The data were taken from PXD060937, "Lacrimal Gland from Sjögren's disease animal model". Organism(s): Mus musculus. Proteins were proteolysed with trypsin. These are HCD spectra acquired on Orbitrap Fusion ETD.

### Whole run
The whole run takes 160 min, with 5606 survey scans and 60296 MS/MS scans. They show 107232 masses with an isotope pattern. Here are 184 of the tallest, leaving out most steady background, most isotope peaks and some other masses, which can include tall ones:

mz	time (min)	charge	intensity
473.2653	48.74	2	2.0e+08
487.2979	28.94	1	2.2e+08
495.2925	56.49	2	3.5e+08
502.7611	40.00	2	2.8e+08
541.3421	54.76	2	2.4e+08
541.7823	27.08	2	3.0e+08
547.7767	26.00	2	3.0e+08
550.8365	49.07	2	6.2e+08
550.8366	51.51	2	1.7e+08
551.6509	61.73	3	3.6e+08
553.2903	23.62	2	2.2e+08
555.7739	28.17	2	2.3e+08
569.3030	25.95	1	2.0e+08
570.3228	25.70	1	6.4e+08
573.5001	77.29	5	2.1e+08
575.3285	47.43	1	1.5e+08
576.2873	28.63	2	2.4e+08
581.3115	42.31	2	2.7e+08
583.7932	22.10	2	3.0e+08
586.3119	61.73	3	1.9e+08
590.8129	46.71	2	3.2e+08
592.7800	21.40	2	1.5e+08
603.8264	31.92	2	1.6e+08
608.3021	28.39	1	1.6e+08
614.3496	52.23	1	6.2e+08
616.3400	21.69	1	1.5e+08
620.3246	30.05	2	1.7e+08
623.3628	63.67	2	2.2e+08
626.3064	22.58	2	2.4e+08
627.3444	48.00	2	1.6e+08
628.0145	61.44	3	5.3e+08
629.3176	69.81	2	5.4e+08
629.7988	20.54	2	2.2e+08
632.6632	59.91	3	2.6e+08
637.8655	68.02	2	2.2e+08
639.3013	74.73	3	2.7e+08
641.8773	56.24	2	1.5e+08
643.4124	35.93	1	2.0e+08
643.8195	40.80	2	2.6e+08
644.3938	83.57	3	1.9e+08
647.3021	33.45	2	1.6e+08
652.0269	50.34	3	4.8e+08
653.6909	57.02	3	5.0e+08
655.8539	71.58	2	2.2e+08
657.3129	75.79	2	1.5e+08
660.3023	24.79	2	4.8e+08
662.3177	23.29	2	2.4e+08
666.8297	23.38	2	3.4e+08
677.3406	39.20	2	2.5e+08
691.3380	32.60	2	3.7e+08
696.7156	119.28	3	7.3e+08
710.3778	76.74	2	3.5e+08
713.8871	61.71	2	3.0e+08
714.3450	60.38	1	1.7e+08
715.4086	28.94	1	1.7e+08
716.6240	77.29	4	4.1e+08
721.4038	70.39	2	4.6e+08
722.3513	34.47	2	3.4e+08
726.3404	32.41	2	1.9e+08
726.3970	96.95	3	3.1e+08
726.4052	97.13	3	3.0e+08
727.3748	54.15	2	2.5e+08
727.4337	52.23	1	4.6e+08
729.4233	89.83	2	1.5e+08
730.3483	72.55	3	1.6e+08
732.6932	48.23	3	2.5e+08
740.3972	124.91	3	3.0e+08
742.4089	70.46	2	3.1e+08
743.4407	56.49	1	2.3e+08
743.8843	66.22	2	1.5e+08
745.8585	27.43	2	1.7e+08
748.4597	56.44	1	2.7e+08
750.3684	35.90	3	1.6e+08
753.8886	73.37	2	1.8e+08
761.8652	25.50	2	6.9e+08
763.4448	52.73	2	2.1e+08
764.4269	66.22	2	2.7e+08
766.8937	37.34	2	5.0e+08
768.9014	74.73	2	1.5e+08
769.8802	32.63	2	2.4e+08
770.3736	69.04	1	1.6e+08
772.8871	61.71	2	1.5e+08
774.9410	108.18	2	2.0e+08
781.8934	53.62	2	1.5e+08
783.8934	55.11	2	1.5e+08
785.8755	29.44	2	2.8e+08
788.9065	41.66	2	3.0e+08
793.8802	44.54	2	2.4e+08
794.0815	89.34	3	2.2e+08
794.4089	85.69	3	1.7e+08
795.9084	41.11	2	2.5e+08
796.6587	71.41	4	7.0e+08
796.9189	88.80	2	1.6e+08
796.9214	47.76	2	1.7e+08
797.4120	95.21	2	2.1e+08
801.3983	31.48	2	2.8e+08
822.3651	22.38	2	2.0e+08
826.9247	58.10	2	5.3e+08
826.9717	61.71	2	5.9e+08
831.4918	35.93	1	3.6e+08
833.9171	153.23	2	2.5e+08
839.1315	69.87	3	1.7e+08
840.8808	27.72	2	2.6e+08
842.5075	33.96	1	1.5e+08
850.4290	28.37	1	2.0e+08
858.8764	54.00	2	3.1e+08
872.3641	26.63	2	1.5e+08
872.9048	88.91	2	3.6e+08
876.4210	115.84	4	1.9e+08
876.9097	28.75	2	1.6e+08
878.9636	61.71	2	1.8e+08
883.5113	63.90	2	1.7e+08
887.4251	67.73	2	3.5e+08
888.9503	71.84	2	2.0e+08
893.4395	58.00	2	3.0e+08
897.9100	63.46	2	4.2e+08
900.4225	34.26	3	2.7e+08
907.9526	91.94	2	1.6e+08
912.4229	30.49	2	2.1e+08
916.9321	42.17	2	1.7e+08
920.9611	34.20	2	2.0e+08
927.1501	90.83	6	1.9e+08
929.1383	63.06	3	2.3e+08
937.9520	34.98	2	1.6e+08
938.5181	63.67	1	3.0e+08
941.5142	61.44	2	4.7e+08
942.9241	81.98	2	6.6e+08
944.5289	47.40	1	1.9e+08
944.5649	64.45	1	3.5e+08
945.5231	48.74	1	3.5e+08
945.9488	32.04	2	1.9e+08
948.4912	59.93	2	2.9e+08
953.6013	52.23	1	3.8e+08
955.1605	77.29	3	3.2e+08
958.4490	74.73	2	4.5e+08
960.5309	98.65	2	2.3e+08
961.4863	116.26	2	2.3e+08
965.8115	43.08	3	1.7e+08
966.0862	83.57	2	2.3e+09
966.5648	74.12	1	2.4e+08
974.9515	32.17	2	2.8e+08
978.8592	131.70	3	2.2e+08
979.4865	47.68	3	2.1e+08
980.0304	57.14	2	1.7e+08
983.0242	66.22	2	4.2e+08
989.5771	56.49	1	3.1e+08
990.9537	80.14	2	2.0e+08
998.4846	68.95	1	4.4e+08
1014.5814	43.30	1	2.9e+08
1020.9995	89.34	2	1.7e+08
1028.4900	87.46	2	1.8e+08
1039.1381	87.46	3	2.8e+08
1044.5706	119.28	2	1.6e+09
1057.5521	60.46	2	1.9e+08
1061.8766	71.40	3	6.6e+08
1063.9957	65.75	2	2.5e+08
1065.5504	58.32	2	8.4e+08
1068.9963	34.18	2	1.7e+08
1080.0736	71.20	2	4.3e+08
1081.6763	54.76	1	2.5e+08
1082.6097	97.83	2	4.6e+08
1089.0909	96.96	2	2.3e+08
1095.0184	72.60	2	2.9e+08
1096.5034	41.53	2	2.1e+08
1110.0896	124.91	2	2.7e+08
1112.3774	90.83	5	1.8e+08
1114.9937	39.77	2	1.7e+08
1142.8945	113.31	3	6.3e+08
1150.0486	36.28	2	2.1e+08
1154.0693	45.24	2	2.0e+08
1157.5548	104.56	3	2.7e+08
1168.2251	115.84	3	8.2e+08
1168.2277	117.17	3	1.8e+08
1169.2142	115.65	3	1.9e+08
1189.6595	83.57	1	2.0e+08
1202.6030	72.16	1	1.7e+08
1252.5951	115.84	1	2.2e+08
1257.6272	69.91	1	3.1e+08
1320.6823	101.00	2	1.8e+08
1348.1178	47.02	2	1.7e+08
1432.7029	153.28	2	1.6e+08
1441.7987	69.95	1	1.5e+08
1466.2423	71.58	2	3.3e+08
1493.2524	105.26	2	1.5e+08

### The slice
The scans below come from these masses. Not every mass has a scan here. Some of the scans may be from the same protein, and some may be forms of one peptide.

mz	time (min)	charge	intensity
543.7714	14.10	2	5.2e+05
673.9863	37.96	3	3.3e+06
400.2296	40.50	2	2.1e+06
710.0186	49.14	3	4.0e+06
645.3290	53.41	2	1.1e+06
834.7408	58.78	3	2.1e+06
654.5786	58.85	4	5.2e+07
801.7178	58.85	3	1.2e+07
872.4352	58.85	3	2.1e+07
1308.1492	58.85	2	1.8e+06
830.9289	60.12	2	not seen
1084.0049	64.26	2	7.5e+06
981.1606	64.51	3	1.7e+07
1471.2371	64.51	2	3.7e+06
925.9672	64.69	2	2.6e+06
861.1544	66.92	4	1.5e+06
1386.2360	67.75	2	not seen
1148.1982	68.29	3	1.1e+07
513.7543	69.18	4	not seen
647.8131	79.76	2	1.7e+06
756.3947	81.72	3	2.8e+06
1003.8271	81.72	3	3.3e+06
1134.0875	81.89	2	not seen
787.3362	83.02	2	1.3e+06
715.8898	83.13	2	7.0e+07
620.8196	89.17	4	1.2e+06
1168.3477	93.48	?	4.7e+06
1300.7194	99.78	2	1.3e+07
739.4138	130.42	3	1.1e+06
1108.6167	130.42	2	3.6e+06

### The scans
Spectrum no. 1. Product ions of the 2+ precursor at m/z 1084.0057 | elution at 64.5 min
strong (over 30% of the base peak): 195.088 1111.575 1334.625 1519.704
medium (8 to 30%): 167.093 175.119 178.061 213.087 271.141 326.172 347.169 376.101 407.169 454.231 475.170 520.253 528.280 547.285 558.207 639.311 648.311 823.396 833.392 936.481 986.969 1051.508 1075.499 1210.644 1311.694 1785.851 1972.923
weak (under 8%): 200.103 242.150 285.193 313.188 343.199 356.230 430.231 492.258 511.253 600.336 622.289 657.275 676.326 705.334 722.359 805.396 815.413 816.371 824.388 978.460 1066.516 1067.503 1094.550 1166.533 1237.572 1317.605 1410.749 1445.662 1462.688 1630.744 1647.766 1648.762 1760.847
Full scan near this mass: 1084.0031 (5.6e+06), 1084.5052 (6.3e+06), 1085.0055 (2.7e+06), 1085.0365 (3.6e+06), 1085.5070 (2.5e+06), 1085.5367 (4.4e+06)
Peak identities:
a2 167.093
y1 175.119
b2 195.088
internal PD 213.087
internal LQ 242.150
internal PDL 326.172
y3 347.169
b4 407.169
internal PDLQ 454.231
a5 492.258
internal PDLQG 511.253
b5 520.253
y5 547.285
internal PDLQGQ 639.311
b6 648.311
y6 676.326
b7 705.334
a8 805.396
b8-NH3 816.371
y7 823.396
y15²⁺ 824.388
b8 833.392
y8 936.481
y18-NH3²⁺ 978.460
y18²⁺ 986.969
y9 1051.508
prec-NH3²⁺ 1075.499
y10 1166.533
y11 1237.572
y12-NH3 1317.605
y12 1334.625
y13-NH3 1445.662
y13 1462.688
y14 1519.704
y15-NH3 1630.744
y15 1647.766
y15 iso1 1648.762
y16 1760.847
y18 1972.923
Top candidate: GHPDLQGQPADDIFESIGDR [99%]

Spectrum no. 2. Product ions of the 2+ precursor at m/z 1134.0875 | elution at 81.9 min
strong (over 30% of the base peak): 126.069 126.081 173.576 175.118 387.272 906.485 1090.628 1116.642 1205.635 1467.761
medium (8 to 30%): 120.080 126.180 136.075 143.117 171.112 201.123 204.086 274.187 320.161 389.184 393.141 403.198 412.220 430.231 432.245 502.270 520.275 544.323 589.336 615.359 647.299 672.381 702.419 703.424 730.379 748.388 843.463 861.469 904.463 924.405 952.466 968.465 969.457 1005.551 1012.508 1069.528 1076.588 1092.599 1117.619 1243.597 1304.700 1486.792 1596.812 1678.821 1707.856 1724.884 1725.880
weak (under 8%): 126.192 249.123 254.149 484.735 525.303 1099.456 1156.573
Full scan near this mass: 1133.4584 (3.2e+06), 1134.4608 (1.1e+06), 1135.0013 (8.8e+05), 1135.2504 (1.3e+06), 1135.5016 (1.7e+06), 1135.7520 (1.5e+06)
Peak identities:
imm. F 120.080
imm. Y 136.075
a2 143.117
b2 171.112
b3-H2O 254.149
b5-H2O 412.220
b5 430.231
b6-H2O 525.303
y4 544.323
y5 672.381
y7 906.485
y8 1005.551
y9 1076.588
y10 1205.635
y11 1304.700
y12 1467.761
y13 1596.812
y14-NH3 1707.856
y14 1724.884
y14 iso1 1725.880
Top candidate: AVTTGLQEYVEAVSFQHFIK [99%]

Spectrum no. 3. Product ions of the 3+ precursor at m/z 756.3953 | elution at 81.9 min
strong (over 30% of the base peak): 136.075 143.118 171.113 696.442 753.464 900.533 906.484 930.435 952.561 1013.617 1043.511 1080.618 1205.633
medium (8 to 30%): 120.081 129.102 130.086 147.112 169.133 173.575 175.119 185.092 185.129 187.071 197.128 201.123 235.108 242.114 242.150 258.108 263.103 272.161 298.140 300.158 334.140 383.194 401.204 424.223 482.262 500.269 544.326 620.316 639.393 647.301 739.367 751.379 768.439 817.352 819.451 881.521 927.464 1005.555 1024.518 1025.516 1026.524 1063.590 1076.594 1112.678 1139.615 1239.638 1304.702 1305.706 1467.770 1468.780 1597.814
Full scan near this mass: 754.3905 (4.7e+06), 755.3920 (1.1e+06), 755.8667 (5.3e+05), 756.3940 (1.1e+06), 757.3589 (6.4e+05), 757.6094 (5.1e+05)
Same neutral mass as scan 2, in a different charge state and at about the same time. The peaks in common include that scan's b2, y4, y7, y8, y9, y10, y11 and y12.
Peak identities:
imm. F 120.081
y1-H2O 129.102
y1-NH3 130.086
imm. Y 136.075
a2 143.118
y1 147.112
b2 171.113
b3 272.161
y4 544.326
y6 819.451
y7 906.484
y8 1005.555
y9 1076.594
y10 1205.633
y11 1304.702
y11 iso1 1305.706
y12 1467.770
y12 iso1 1468.780
Top candidate: AVTTGLQEYVEAVSFQHFIK [99%]
Likely also present: ALDTVLFGPPLLTR [z=2] - y1 175.119, b2 185.129, b3 300.158, b4 401.204, b5 500.269, y6 696.442, y7 753.464, y8 900.533, y9 1013.617, y10 1112.678

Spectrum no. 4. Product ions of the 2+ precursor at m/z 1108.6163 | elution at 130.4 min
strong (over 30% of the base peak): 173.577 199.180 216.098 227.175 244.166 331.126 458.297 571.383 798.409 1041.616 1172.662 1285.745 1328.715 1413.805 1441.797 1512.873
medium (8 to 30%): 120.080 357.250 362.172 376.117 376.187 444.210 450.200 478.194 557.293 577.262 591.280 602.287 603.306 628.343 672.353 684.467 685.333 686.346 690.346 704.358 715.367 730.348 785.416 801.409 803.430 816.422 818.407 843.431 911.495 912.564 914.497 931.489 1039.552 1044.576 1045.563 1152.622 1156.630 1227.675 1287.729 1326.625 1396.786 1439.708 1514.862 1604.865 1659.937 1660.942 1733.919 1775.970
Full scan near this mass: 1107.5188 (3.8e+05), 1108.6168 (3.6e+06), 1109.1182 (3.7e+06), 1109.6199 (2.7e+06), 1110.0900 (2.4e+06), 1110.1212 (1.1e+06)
Peak identities:
imm. F 120.080
a2 199.180
internal SQ 216.098
b2 227.175
y2 244.166
internal SQD 331.126
y3 357.250
internal DFV 362.172
internal MED 376.117
internal LSQD 444.210
y4 458.297
internal SQDF 478.194
b5 557.293
y5 571.383
y6 684.467
b6-H2O 686.346
b6 704.358
b7-H2O 785.416
b7 803.430
b8 931.489
y9 1041.616
b9 1044.576
y10 1172.662
y11 1285.745
y12-NH3 1396.786
y12 1413.805
y13 1512.873
y14 1659.937
y14 iso1 1660.942
Top candidate: LLSQDFVQIMEDIILTLPK [99%]

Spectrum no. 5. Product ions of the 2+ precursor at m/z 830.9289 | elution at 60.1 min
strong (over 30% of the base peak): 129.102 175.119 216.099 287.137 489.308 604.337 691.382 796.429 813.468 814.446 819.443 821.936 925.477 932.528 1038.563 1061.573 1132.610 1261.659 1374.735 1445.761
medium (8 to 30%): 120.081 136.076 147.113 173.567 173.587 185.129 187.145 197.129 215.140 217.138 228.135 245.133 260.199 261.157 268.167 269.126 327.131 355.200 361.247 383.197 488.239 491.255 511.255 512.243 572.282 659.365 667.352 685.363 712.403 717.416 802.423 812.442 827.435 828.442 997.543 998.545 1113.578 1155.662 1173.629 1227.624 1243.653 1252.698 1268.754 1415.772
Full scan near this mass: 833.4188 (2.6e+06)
Peak identities:
y1 175.119
b2 216.099
b3-H2O 269.126
b3 287.137
b4-NH3 383.197
y4 491.255
b5-H2O 511.255
b5-NH3 512.243
y6 691.382
y7-NH3 802.423
y7 819.443
prec-H2O²⁺ 821.936
y8 932.528
y9 1061.573
y10 1132.610
y11-H2O 1243.653
y11 1261.659
y12 1374.735
y13 1445.761
Top candidate: QSALEAELQTVQTSR [99%]

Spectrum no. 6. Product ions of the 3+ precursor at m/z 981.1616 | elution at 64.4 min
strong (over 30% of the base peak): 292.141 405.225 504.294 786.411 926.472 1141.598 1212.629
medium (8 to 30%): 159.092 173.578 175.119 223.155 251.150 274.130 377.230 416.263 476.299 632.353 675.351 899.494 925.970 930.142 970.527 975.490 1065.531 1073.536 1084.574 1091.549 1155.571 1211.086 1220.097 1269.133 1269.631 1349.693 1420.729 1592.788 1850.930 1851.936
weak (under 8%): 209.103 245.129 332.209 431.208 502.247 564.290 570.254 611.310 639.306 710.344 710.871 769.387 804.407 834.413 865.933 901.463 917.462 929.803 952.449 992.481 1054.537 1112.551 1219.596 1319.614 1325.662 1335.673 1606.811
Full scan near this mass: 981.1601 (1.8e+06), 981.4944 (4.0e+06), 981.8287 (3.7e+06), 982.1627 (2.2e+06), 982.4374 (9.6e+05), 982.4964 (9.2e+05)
Peak identities:
imm. W 159.092
y1 175.119
internal AH 209.103
internal HL-CO 223.155
internal PF 245.129
internal HL 251.150
b3-H2O 274.130
b3 292.141
a4 377.230
b4 405.225
y3 416.263
internal PFW 431.208
a5 476.299
internal PFWA 502.247
b5 504.294
b6 632.353
internal PFWAH 639.306
y13²⁺ 675.351
internal PFWAHA 710.344
y14²⁺ 710.871
y7-NH3 769.387
y7 786.411
b8 834.413
y8 899.494
y17-NH3²⁺ 917.462
y17²⁺ 925.970
y17²⁺ iso1 926.472
y26³⁺ 929.803
y26³⁺ iso1 930.142
y9 970.527
b10 992.481
y20²⁺ 1054.537
b11-H2O 1073.536
y10 1084.574
b11 1091.549
y11 1141.598
y22²⁺ 1155.571
y23-NH3²⁺ 1211.086
y12 1212.629
y23²⁺ 1219.596
y23²⁺ iso1 1220.097
y24²⁺ 1269.133
y24²⁺ iso1 1269.631
y25²⁺ 1325.662
b13 1335.673
y13 1349.693
y14 1420.729
b15 1592.788
y15 1606.811
y17 1850.930
y17 iso1 1851.936
Top candidate: GPHLVQSDGTVPFWAHAGNAIPSADQIR [99%]

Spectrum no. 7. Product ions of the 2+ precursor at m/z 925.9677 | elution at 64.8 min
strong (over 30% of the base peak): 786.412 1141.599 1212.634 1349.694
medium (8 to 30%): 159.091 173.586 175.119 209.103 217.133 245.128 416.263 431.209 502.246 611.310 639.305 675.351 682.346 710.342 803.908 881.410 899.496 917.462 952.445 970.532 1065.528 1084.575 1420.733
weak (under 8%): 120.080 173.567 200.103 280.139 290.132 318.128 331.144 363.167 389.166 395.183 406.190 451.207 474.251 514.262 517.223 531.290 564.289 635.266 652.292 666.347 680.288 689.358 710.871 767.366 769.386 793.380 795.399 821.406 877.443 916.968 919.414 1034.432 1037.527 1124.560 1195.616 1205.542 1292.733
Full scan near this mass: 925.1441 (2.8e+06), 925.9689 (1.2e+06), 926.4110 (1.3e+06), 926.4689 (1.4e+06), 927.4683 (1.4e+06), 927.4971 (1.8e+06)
Relative to scan 6, the neutral mass is about 1090.54 Da lighter. The peaks in common include that scan's y9, y10, y11, y12, y13, y13²⁺, y14 and y14²⁺. Shifted by that mass: that scan's b13 to 245.128 (b2 here), b15 to 502.246 (b4 here).
Peak identities:
imm. F 120.080
imm. W 159.091
y1 175.119
internal AH 209.103
a2 217.133
b2 245.128
internal AHA 280.139
internal WAH 395.183
y3 416.263
b3 431.209
a4 474.251
b4 502.246
y4-NH3 514.262
y4 531.290
a5 611.310
b5 639.305
y13-H2O²⁺ 666.347
y13²⁺ 675.351
a6 682.346
y6 689.358
b6 710.342
y14²⁺ 710.871
b7 767.366
y7-NH3 769.386
y7 786.412
y15-NH3²⁺ 795.399
y15²⁺ 803.908
y16²⁺ 877.443
b8 881.410
y8 899.496
prec-H2O²⁺ 916.968
prec-NH3²⁺ 917.462
b9 952.445
y9 970.532
a10 1037.527
b10 1065.528
y10 1084.575
y11 1141.599
y12-NH3 1195.616
y12 1212.634
y13 1349.694
y14 1420.733
Top candidate: PFWAHAGNAIPSADQIR [99%]

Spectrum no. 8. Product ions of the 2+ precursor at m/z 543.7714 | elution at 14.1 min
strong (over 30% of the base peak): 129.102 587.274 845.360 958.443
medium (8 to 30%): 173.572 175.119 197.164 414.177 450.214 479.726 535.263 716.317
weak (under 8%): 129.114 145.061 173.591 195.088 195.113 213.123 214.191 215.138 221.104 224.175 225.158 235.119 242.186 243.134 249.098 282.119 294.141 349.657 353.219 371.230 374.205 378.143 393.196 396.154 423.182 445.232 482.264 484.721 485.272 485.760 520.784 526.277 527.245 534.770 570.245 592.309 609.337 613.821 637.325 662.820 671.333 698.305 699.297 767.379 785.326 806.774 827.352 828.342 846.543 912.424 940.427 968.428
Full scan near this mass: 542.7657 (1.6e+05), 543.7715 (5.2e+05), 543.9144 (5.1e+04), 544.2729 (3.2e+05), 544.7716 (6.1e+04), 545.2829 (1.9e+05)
Peak identities:
imm. R 129.114
y1 175.119
a2 214.191
internal LE-CO 215.138
b2-H2O 224.175
b2-NH3 225.158
b2 242.186
internal LE 243.134
y4²⁺ 294.141
y5-H2O²⁺ 349.657
b3-H2O 353.219
b3 371.230
y6-H2O²⁺ 414.177
y6²⁺ 423.182
y7²⁺ 479.726
b4-H2O 482.264
prec-H2O²⁺ 534.770
prec-NH3²⁺ 535.263
y4-NH3 570.245
y4 587.274
y5-H2O 698.305
y5-NH3 699.297
y5 716.317
y6-H2O 827.352
y6 845.360
b7 912.424
y7-H2O 940.427
y7 958.443
Top candidate: KLEEM(+15.99)HQR [65%] / KLEEHM(+15.99)QR [35%]
Two adjacent residues could be the other way round.

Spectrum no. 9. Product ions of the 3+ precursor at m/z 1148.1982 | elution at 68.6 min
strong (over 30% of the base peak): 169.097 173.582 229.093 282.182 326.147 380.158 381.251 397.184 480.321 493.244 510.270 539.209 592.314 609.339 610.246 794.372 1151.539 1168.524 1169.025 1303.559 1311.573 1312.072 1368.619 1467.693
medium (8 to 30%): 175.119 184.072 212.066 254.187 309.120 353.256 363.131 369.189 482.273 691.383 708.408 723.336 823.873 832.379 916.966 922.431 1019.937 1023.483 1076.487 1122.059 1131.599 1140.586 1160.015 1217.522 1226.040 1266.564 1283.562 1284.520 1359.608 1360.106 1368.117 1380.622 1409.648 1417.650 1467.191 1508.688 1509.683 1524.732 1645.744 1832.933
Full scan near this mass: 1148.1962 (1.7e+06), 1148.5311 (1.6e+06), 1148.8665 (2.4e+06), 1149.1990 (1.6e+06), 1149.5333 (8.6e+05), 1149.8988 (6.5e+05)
Peak identities:
internal PA 169.097
y1 175.119
b2-NH3 212.066
b2 229.093
internal PAI 282.182
b3-NH3 309.120
b3 326.147
a4 369.189
b4-NH3 380.158
internal PAIV 381.251
b4 397.184
internal PAIVV 480.321
a5 482.273
b5-NH3 493.244
b5 510.270
y4 539.209
b6-NH3 592.314
b6 609.339
y5 610.246
b7-NH3 691.383
b7 708.408
y6 723.336
y7 794.372
y8 922.431
y9 1023.483
y10-H2O 1076.487
y11 1151.539
y21-NH3²⁺ 1160.015
y21²⁺ 1168.524
y21²⁺ iso1 1169.025
y22-NH3²⁺ 1217.522
y22²⁺ 1226.040
y12 1266.564
y24²⁺ 1311.573
y24²⁺ iso1 1312.072
y25-NH3²⁺ 1359.608
y25-NH3²⁺ iso1 1360.106
y25²⁺ 1368.117
y25²⁺ iso1 1368.619
y13 1380.622
y26²⁺ 1417.650
y27²⁺ 1467.191
y27²⁺ iso1 1467.693
y14 1508.688
y14 iso1 1509.683
y15 1645.744
Top candidate: NNPAIVVIGNN(+0.98)GQINYDHQNDGATQALASC(+45.99)QR [60%] / NNPAIVVIGNNGQIN(+0.98)YDHQNDGATQALASC(+45.99)QR [30%]
The fragments leave the site open.

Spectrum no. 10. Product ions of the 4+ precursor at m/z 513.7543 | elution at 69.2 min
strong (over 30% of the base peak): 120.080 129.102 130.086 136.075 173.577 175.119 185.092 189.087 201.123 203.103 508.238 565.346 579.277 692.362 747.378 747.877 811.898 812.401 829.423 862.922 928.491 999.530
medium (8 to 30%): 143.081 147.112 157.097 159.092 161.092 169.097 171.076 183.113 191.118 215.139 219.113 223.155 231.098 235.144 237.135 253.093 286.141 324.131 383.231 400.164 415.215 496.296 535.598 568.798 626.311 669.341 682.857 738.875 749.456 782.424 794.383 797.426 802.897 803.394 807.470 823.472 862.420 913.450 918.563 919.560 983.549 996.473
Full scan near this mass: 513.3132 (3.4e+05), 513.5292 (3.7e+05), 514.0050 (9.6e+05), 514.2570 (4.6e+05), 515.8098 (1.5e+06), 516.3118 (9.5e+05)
Peak identities:
y1 175.119
internal DHA 324.131
y7²⁺ 415.215
y4 508.238
y10²⁺ 568.798
y5 579.277
y11²⁺ 626.311
y12²⁺ 682.857
y6 692.362
y13²⁺ 747.378
y13²⁺ iso1 747.877
y14-H2O²⁺ 802.897
y14-H2O²⁺ iso1 803.394
y14²⁺ 811.898
y7-NH3 812.401
y7 829.423
y15²⁺ 862.420
y15²⁺ iso1 862.922
y8 928.491
y9 999.530
Top candidate: AGVTTEEIDHAVHLAC(+45.99)IAR [99%]

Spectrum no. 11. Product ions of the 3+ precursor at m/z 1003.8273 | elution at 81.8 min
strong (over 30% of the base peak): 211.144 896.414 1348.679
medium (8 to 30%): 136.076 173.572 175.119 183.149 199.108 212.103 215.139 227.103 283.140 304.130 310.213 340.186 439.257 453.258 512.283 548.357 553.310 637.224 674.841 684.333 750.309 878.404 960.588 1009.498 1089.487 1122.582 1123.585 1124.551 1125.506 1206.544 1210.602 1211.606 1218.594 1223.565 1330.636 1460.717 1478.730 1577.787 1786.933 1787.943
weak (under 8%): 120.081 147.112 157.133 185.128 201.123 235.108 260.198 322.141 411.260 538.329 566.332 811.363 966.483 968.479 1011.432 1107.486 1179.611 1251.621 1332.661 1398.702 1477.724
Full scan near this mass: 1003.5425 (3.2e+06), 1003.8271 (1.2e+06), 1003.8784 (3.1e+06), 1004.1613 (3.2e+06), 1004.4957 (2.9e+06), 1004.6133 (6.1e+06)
Peak identities:
imm. Y 136.076
y1 147.112
b2 235.108
y2 260.198
b3-H2O 304.130
internal IVP 310.213
b3 322.141
internal PEI 340.186
internal PIVE 439.257
y4 512.283
internal PDGDHD 637.224
y12²⁺ 674.841
y6 684.333
y8-H2O 878.404
y8 896.414
y9 1009.498
y10 1122.582
b11-NH3 1206.544
b11 1223.565
y11 1251.621
y12 1348.679
y13 1477.724
y13 iso1 1478.730
y16 1786.933
y16 iso1 1787.943
Top candidate: YASIC(+45.99)QQNGIVPIVEPEILPDGDHDLK [99%]

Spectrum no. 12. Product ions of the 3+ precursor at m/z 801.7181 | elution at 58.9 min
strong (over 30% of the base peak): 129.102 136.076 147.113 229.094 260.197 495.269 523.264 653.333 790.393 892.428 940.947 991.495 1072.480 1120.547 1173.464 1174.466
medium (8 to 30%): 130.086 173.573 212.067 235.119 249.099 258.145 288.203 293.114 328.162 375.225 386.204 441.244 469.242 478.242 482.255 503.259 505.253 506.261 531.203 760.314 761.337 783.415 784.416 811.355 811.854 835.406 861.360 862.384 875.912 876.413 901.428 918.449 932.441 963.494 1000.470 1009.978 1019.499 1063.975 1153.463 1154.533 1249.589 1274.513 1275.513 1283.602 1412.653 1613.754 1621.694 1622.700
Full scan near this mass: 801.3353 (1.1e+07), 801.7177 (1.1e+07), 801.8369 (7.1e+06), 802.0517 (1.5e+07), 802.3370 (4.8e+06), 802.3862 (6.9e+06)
Peak identities:
y1-H2O 129.102
y1-NH3 130.086
imm. Y 136.076
y1 147.113
internal HP 235.119
b3 258.145
y2 260.197
internal YE 293.114
y3 375.225
b4 386.204
internal PGSAGV 469.242
a5 495.269
b5-H2O 505.253
y4 506.261
b5 523.264
internal HFMD 531.203
y5 653.333
y6 790.393
b9 835.406
b17²⁺ 875.912
b17²⁺ iso1 876.413
b10 892.428
y7-NH3 901.428
y7 918.449
y17-NH3²⁺ 932.441
y17²⁺ 940.947
b11 991.495
y18-H2O²⁺ 1000.470
y8 1019.499
b20-NH3²⁺ 1063.975
b20²⁺ 1072.480
y9 1120.547
y10 1249.589
b13 1283.602
y11 1412.653
b16 1613.754
Top candidate: SGIQHPGSAGVYETTQHFMDIK [99%]

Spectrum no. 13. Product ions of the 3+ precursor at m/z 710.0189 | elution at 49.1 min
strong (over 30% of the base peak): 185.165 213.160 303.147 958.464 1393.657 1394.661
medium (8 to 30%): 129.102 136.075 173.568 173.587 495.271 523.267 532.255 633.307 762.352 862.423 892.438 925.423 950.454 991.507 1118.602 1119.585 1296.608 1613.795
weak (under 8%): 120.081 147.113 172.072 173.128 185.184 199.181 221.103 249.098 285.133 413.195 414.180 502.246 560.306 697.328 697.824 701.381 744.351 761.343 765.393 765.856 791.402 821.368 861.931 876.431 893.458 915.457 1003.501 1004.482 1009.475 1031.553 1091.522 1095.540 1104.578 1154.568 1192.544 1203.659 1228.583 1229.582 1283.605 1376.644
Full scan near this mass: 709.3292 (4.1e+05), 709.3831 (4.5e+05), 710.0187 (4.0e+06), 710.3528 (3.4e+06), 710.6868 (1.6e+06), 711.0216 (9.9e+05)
Peak identities:
imm. F 120.081
imm. Y 136.075
a2 185.165
b2 213.160
y2 303.147
y3-H2O 413.195
y3-NH3 414.180
y4 532.255
y5 633.307
y13²⁺ 697.328
y13²⁺ iso1 697.824
y6-H2O 744.351
y6 762.352
y14²⁺ 765.856
y15-NH3²⁺ 821.368
y7 925.423
y18²⁺ 958.464
b12 1104.578
b13 1203.659
y12 1296.608
y13-NH3 1376.644
y13 1393.657
y13 iso1 1394.661
Top candidate: LVSGIQHPGSAGVYETTQHF [99%]

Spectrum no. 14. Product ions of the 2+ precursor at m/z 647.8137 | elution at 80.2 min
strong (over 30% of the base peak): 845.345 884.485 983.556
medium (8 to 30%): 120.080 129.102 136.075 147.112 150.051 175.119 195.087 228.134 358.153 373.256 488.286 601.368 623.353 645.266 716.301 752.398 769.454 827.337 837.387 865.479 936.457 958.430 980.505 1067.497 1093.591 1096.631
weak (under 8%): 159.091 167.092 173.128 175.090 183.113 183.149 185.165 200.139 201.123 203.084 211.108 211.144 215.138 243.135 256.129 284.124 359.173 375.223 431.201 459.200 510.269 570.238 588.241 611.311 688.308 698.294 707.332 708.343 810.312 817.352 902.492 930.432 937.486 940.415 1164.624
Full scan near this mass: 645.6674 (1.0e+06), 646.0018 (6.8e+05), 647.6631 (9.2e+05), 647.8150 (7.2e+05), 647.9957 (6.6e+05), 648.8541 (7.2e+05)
Peak identities:
y1-H2O 129.102
y1 147.112
a2 200.139
b2-NH3 211.108
b2 228.134
b3 359.173
y3 375.223
y6 708.343
y7 837.387
y8 936.457
y9 1067.497
Top candidate: LNMVEAC(+45.99)LLDK [90%]
Likely also present: MALDIEIATYR [z=2] - y1 175.119, b2 203.084, y4 510.269, y5 623.353, y6 752.398, y7 865.479, y8 980.505, y9 1093.591, y10 1164.624

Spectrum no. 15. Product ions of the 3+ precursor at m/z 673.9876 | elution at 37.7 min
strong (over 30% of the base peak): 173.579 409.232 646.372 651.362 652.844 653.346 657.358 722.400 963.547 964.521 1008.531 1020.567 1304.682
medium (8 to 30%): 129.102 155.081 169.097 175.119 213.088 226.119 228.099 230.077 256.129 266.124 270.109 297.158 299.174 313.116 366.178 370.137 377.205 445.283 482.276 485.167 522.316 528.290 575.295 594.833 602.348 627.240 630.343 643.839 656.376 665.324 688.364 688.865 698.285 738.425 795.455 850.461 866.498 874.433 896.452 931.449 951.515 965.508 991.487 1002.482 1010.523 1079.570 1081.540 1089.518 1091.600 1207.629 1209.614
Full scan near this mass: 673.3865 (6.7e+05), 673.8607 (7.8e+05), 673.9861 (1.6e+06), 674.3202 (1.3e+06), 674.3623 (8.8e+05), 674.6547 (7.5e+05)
Peak identities:
y1 175.119
internal APG 226.119
internal GGD 230.077
internal AAPG 297.158
b4-H2O 313.116
b5-H2O 370.137
y3 409.232
b6-H2O 485.167
y4 522.316
b8-H2O 627.240
y13-H2O²⁺ 643.839
y5 651.362
y13²⁺ 652.844
y13²⁺ iso1 653.346
y14²⁺ 688.364
y14²⁺ iso1 688.865
b9-H2O 698.285
y6 722.400
y7 850.461
y8 951.515
y9 1008.531
y10 1079.570
y12 1207.629
y13 1304.682
Top candidate: DGTGGDAAAPGAAGTQAELPHR [99%]

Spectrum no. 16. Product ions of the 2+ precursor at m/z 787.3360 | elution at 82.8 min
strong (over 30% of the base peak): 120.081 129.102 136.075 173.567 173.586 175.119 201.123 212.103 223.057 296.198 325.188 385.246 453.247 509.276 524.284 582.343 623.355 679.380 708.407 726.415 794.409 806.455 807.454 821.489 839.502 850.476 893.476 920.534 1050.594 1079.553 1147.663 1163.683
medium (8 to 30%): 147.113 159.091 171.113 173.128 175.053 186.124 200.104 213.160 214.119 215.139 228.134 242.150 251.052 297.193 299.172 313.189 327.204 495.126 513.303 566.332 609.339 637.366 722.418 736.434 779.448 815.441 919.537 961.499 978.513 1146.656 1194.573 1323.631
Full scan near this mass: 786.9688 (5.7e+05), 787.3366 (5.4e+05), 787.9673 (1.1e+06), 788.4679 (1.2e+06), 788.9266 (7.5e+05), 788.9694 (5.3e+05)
Peak identities:
imm. F 120.081
y1-H2O 129.102
y1 147.113
imm. W 159.091
a2 223.057
b2 251.052
b4 495.126
y4 509.276
y6 679.380
y7 794.409
y8 893.476
y9 1079.553
y10 1194.573
y11 1323.631
Top candidate: TC(+45.99)EDWVDGISQFK [99%]

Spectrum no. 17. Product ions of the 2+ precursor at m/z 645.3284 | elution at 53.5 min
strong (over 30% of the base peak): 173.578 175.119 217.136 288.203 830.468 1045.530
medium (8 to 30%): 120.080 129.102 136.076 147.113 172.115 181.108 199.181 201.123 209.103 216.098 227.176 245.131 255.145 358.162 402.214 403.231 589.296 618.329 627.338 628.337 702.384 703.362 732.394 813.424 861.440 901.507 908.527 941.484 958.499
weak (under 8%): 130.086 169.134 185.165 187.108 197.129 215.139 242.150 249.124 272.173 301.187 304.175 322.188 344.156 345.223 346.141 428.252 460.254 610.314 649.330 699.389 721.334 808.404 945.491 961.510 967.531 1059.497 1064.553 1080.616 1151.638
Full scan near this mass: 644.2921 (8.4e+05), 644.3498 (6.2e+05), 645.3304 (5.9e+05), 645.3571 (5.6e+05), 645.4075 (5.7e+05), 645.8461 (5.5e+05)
Peak identities:
y1 175.119
a2 217.136
b2 245.131
internal SQQ 344.156
y3 345.223
internal LED 358.162
y4 460.254
y5 589.296
y6 702.384
y7-NH3 813.424
y8-NH3 941.484
y8 958.499
y9 1045.530
Top candidate: MISQQLEDLGR [99%]

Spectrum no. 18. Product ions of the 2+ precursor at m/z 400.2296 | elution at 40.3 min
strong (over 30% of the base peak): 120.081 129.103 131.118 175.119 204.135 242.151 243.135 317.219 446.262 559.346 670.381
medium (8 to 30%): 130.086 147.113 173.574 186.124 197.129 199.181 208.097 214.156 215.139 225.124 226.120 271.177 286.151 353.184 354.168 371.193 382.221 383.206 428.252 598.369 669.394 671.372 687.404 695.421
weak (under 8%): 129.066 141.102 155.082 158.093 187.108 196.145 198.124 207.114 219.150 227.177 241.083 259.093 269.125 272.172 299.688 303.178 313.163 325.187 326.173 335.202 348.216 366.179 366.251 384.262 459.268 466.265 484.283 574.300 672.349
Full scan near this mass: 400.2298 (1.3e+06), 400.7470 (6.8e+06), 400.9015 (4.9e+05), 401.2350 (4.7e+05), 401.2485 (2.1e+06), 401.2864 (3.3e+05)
Peak identities: none
Top candidate: no peptide assigned

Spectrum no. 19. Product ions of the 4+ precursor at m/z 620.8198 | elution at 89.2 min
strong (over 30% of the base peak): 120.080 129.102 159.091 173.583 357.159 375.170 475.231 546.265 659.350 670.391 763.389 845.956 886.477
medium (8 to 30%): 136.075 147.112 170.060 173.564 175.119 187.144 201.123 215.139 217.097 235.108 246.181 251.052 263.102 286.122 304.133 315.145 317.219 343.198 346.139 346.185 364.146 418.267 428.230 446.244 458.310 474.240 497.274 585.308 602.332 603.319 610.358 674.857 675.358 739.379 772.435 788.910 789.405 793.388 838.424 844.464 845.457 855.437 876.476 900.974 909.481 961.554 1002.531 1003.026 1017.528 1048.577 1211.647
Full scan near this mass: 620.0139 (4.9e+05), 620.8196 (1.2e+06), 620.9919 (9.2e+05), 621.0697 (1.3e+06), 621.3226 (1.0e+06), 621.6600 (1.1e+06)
Peak identities:
imm. F 120.080
imm. Y 136.075
imm. W 159.091
y1 175.119
a2 235.108
b2 263.102
b3-H2O 346.139
b3 364.146
internal LWQ 428.230
y4 458.310
y6 670.391
y11²⁺ 674.857
y11²⁺ iso1 675.358
y12²⁺ 739.379
y13²⁺ 788.910
y13²⁺ iso1 789.405
y14²⁺ 845.457
y14²⁺ iso1 845.956
y15-NH3²⁺ 900.974
y15²⁺ 909.481
y8 961.554
y16²⁺ 1002.531
y16²⁺ iso1 1003.026
y9 1048.577
y10 1211.647
Top candidate: FDTLWQLVEHYSYKPDGLLR [99%]
Likely also present: FSPLTANLMNLLAENGR [z=3] - y3 346.185, y4 475.231, y5 546.265, y6 659.350, y7 772.435, b8 844.464, y8 886.477

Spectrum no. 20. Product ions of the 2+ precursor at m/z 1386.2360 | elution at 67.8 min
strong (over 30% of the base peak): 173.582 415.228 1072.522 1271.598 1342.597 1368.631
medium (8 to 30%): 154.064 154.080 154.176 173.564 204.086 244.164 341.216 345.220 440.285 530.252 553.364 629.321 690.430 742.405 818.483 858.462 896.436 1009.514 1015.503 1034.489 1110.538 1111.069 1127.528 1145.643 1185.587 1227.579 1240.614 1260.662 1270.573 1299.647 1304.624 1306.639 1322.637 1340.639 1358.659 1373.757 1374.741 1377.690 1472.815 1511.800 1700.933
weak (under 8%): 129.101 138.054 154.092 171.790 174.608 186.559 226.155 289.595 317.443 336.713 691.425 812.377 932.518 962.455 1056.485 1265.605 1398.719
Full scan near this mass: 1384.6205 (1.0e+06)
Peak identities:
y1-H2O 129.101
y2-H2O 226.155
y2 244.164
b3 341.216
y4 415.228
b4 440.285
y5 530.252
b5 553.364
y6 629.321
b6 690.430
y7 742.405
b7 818.483
b8 932.518
y10 1015.503
y11 1072.522
b10 1145.643
b11 1260.662
y13 1299.647
b12 1373.757
y14 1398.719
b13 1472.815
y15 1511.800
Top candidate: VLQVLHQNNVDLVNIGGTDIVDGNPK [99%]

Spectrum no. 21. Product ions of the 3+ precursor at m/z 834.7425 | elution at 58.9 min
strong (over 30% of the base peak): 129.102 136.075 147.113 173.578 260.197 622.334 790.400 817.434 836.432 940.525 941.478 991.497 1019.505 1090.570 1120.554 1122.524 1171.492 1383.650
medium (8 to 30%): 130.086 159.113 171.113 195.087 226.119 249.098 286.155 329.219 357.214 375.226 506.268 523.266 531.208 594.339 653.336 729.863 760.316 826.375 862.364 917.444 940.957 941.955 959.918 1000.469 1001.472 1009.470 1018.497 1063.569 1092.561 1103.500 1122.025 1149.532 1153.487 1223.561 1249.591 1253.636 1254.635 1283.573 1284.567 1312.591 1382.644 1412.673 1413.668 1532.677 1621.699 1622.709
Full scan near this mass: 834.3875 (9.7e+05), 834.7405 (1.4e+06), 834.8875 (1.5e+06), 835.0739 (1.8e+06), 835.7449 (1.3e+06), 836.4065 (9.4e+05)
Against scan 12, the neutral mass is about 99.07 Da heavier. The peaks in common include scan 12's y4, y5, y6, y8, y9, y10, y11 and y17²⁺. Shifted by that mass, divided by the ion's charge: that scan's b3 to 357.214 (b4 here), b5 to 622.334 (b6 here), b10 to 991.497 (b11 here), b11 to 1090.570 (b12 here), b20²⁺ to 1122.025 (b21²⁺ here).
Peak identities:
y1-H2O 129.102
y1-NH3 130.086
imm. Y 136.075
y1 147.113
a2 159.113
internal GI 171.113
b3-H2O 226.119
y2 260.197
a4 329.219
b4 357.214
y3 375.226
y4 506.268
internal HFMD 531.208
a6 594.339
b6 622.334
y5 653.336
y6 790.400
b10-NH3 917.444
y17²⁺ 940.957
b11 991.497
y18-H2O²⁺ 1000.469
y18²⁺ 1009.470
y8 1019.505
b12 1090.570
y9 1120.554
b21²⁺ 1122.025
y10 1249.591
b13 1253.636
b13 iso1 1254.635
y11 1412.673
y11 iso1 1413.668
Top candidate: VSGIQHPGSAGVYETTQHFMDIK [99%]

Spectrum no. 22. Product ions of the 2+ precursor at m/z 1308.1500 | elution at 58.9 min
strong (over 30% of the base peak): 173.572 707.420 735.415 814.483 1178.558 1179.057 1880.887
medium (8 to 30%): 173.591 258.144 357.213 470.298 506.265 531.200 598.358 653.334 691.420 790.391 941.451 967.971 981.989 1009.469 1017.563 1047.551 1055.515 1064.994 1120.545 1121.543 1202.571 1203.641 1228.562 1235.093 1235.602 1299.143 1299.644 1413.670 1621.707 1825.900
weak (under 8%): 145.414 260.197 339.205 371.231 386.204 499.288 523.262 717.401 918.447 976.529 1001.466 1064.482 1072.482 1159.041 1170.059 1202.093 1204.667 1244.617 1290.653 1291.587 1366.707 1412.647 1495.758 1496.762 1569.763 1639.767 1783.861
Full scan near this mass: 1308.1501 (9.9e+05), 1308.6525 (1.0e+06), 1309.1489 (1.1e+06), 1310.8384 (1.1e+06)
Compared with scan 21, the neutral mass is about 113.08 Da heavier. Recurring here: that scan's y2, y4, y5, y6, y9, y11 and y18²⁺. Moved by the same mass, divided by the ion's charge: scan 21's b4 to 470.298 (b5 here), b6 to 735.415 (b7 here), b12 to 1203.641 (b13 here), b13 to 1366.707 (b14 here), b21²⁺ to 1178.558 (b22²⁺ here).
Peak identities:
internal SGI 258.144
y2 260.197
b4-H2O 339.205
b4 357.213
internal SGIQ 386.204
b5 470.298
y4 506.265
internal HFMD 531.200
b6 598.358
y5 653.334
a7 707.420
b7-H2O 717.401
b7 735.415
y6 790.391
y7 918.447
b10 976.529
b19²⁺ 981.989
y18²⁺ 1009.469
b11 1047.551
b20²⁺ 1055.515
y19-H2O²⁺ 1064.482
y19-NH3²⁺ 1064.994
y9 1120.545
y20-NH3²⁺ 1121.543
b22-NH3²⁺ 1170.059
b22²⁺ 1178.558
b22²⁺ iso1 1179.057
y22²⁺ 1202.093
b13 1203.641
b23²⁺ 1235.093
b23²⁺ iso1 1235.602
prec-H2O²⁺ 1299.143
prec-NH3²⁺ 1299.644
b14 1366.707
y11 1412.647
b15 1495.758
b15 iso1 1496.762
y14 1639.767
y16 1783.861
b18 1825.900
y17 1880.887
Top candidate: LVSGIQHPGSAGVYETTQHFMDIK [99%]

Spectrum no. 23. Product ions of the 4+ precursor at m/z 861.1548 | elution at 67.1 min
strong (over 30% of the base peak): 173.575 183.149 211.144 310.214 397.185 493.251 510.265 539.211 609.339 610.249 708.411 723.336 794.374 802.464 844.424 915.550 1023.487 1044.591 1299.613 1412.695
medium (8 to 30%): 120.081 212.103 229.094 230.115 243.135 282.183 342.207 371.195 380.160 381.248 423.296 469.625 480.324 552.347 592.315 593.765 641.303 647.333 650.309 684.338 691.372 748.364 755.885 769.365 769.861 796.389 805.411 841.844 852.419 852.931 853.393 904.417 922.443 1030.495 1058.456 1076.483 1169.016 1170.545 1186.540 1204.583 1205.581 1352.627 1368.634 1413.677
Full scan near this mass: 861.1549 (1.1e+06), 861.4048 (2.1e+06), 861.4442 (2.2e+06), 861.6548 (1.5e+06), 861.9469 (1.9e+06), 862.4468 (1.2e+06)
Peak identities:
internal GAT-H2O 212.103
b2 229.094
internal GAT 230.115
internal PAI 282.183
b4-NH3 380.160
b4 397.185
internal PAIVV 480.324
b5-NH3 493.251
b5 510.265
y4 539.211
b6-NH3 592.315
b6 609.339
y5 610.249
b7-NH3 691.372
b7 708.411
y6 723.336
y7 794.374
y8-H2O 904.417
y8 922.443
y9 1023.487
Top candidate: NNPAIVVIGNNGQINYDHQNDGATQALASC(+45.99)QR [90%]

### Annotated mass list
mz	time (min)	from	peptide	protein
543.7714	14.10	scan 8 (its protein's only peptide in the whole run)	KLEEM(+15.99)HQR (uncertain)	Sclt1, if the peptide is right (rests on one peptide)
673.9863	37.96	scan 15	DGTGGDAAAPGAAGTQAELPHR	Lman1
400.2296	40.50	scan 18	no label	-
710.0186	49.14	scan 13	LVSGIQHPGSAGVYETTQHF	Lman1
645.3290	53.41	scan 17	MISQQLEDLGR	Utrn
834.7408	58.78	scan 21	VSGIQHPGSAGVYETTQHFMDIK	Lman1
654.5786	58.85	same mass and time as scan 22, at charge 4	LVSGIQHPGSAGVYETTQHFMDIK	Lman1
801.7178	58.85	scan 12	SGIQHPGSAGVYETTQHFMDIK	Lman1
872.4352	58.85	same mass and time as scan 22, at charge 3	LVSGIQHPGSAGVYETTQHFMDIK	Lman1
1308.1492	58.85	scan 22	LVSGIQHPGSAGVYETTQHFMDIK	Lman1
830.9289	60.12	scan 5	QSALEAELQTVQTSR	Utrn
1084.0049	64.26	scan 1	GHPDLQGQPADDIFESIGDR	Lman1
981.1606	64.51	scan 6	GPHLVQSDGTVPFWAHAGNAIPSADQIR	Lman1
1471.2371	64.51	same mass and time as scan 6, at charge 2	GPHLVQSDGTVPFWAHAGNAIPSADQIR	Lman1
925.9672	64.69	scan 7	PFWAHAGNAIPSADQIR	Lman1
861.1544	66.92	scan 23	NNPAIVVIGNNGQINYDHQNDGATQALASC(+45.99)QR	Lman1
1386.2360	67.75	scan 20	VLQVLHQNNVDLVNIGGTDIVDGNPK	Utrn
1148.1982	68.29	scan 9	NNPAIVVIGNN(+0.98)GQINYDHQNDGATQALASC(+45.99)QR (site uncertain)	Lman1
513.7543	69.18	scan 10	AGVTTEEIDHAVHLAC(+45.99)IAR	Metap1
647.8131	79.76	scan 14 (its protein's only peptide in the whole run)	LNMVEAC(+45.99)LLDK	Ifi30 (rests on one peptide)
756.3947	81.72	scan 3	AVTTGLQEYVEAVSFQHFIK	Tsnax
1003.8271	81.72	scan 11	YASIC(+45.99)QQNGIVPIVEPEILPDGDHDLK	Aldoa (or a close relative)
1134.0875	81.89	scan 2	AVTTGLQEYVEAVSFQHFIK	Tsnax
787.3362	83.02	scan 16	TC(+45.99)EDWVDGISQFK	Bphl
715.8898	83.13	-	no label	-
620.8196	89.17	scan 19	FDTLWQLVEHYSYKPDGLLR	Syk
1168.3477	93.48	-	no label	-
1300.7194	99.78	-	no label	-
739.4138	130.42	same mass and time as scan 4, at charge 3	LLSQDFVQIMEDIILTLPK	Ddx6
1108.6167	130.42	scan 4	LLSQDFVQIMEDIILTLPK	Ddx6

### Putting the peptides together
- Scans 1, 6, 7, 9, 12, 13, 15, 21, 22 and 23: 9 peptides of Protein ERGIC-53 (Lman1, Q9D0F3). These scans cover residues 31-52, 62-89, 169-200, 318-337 and 424-447 of its 517 residues.
- Scans 5, 17 and 20: 3 peptides of Utrophin (Utrn, E9Q6R7). These scans cover residues 96-121, 782-792 and 2433-2447 of its 3430 residues.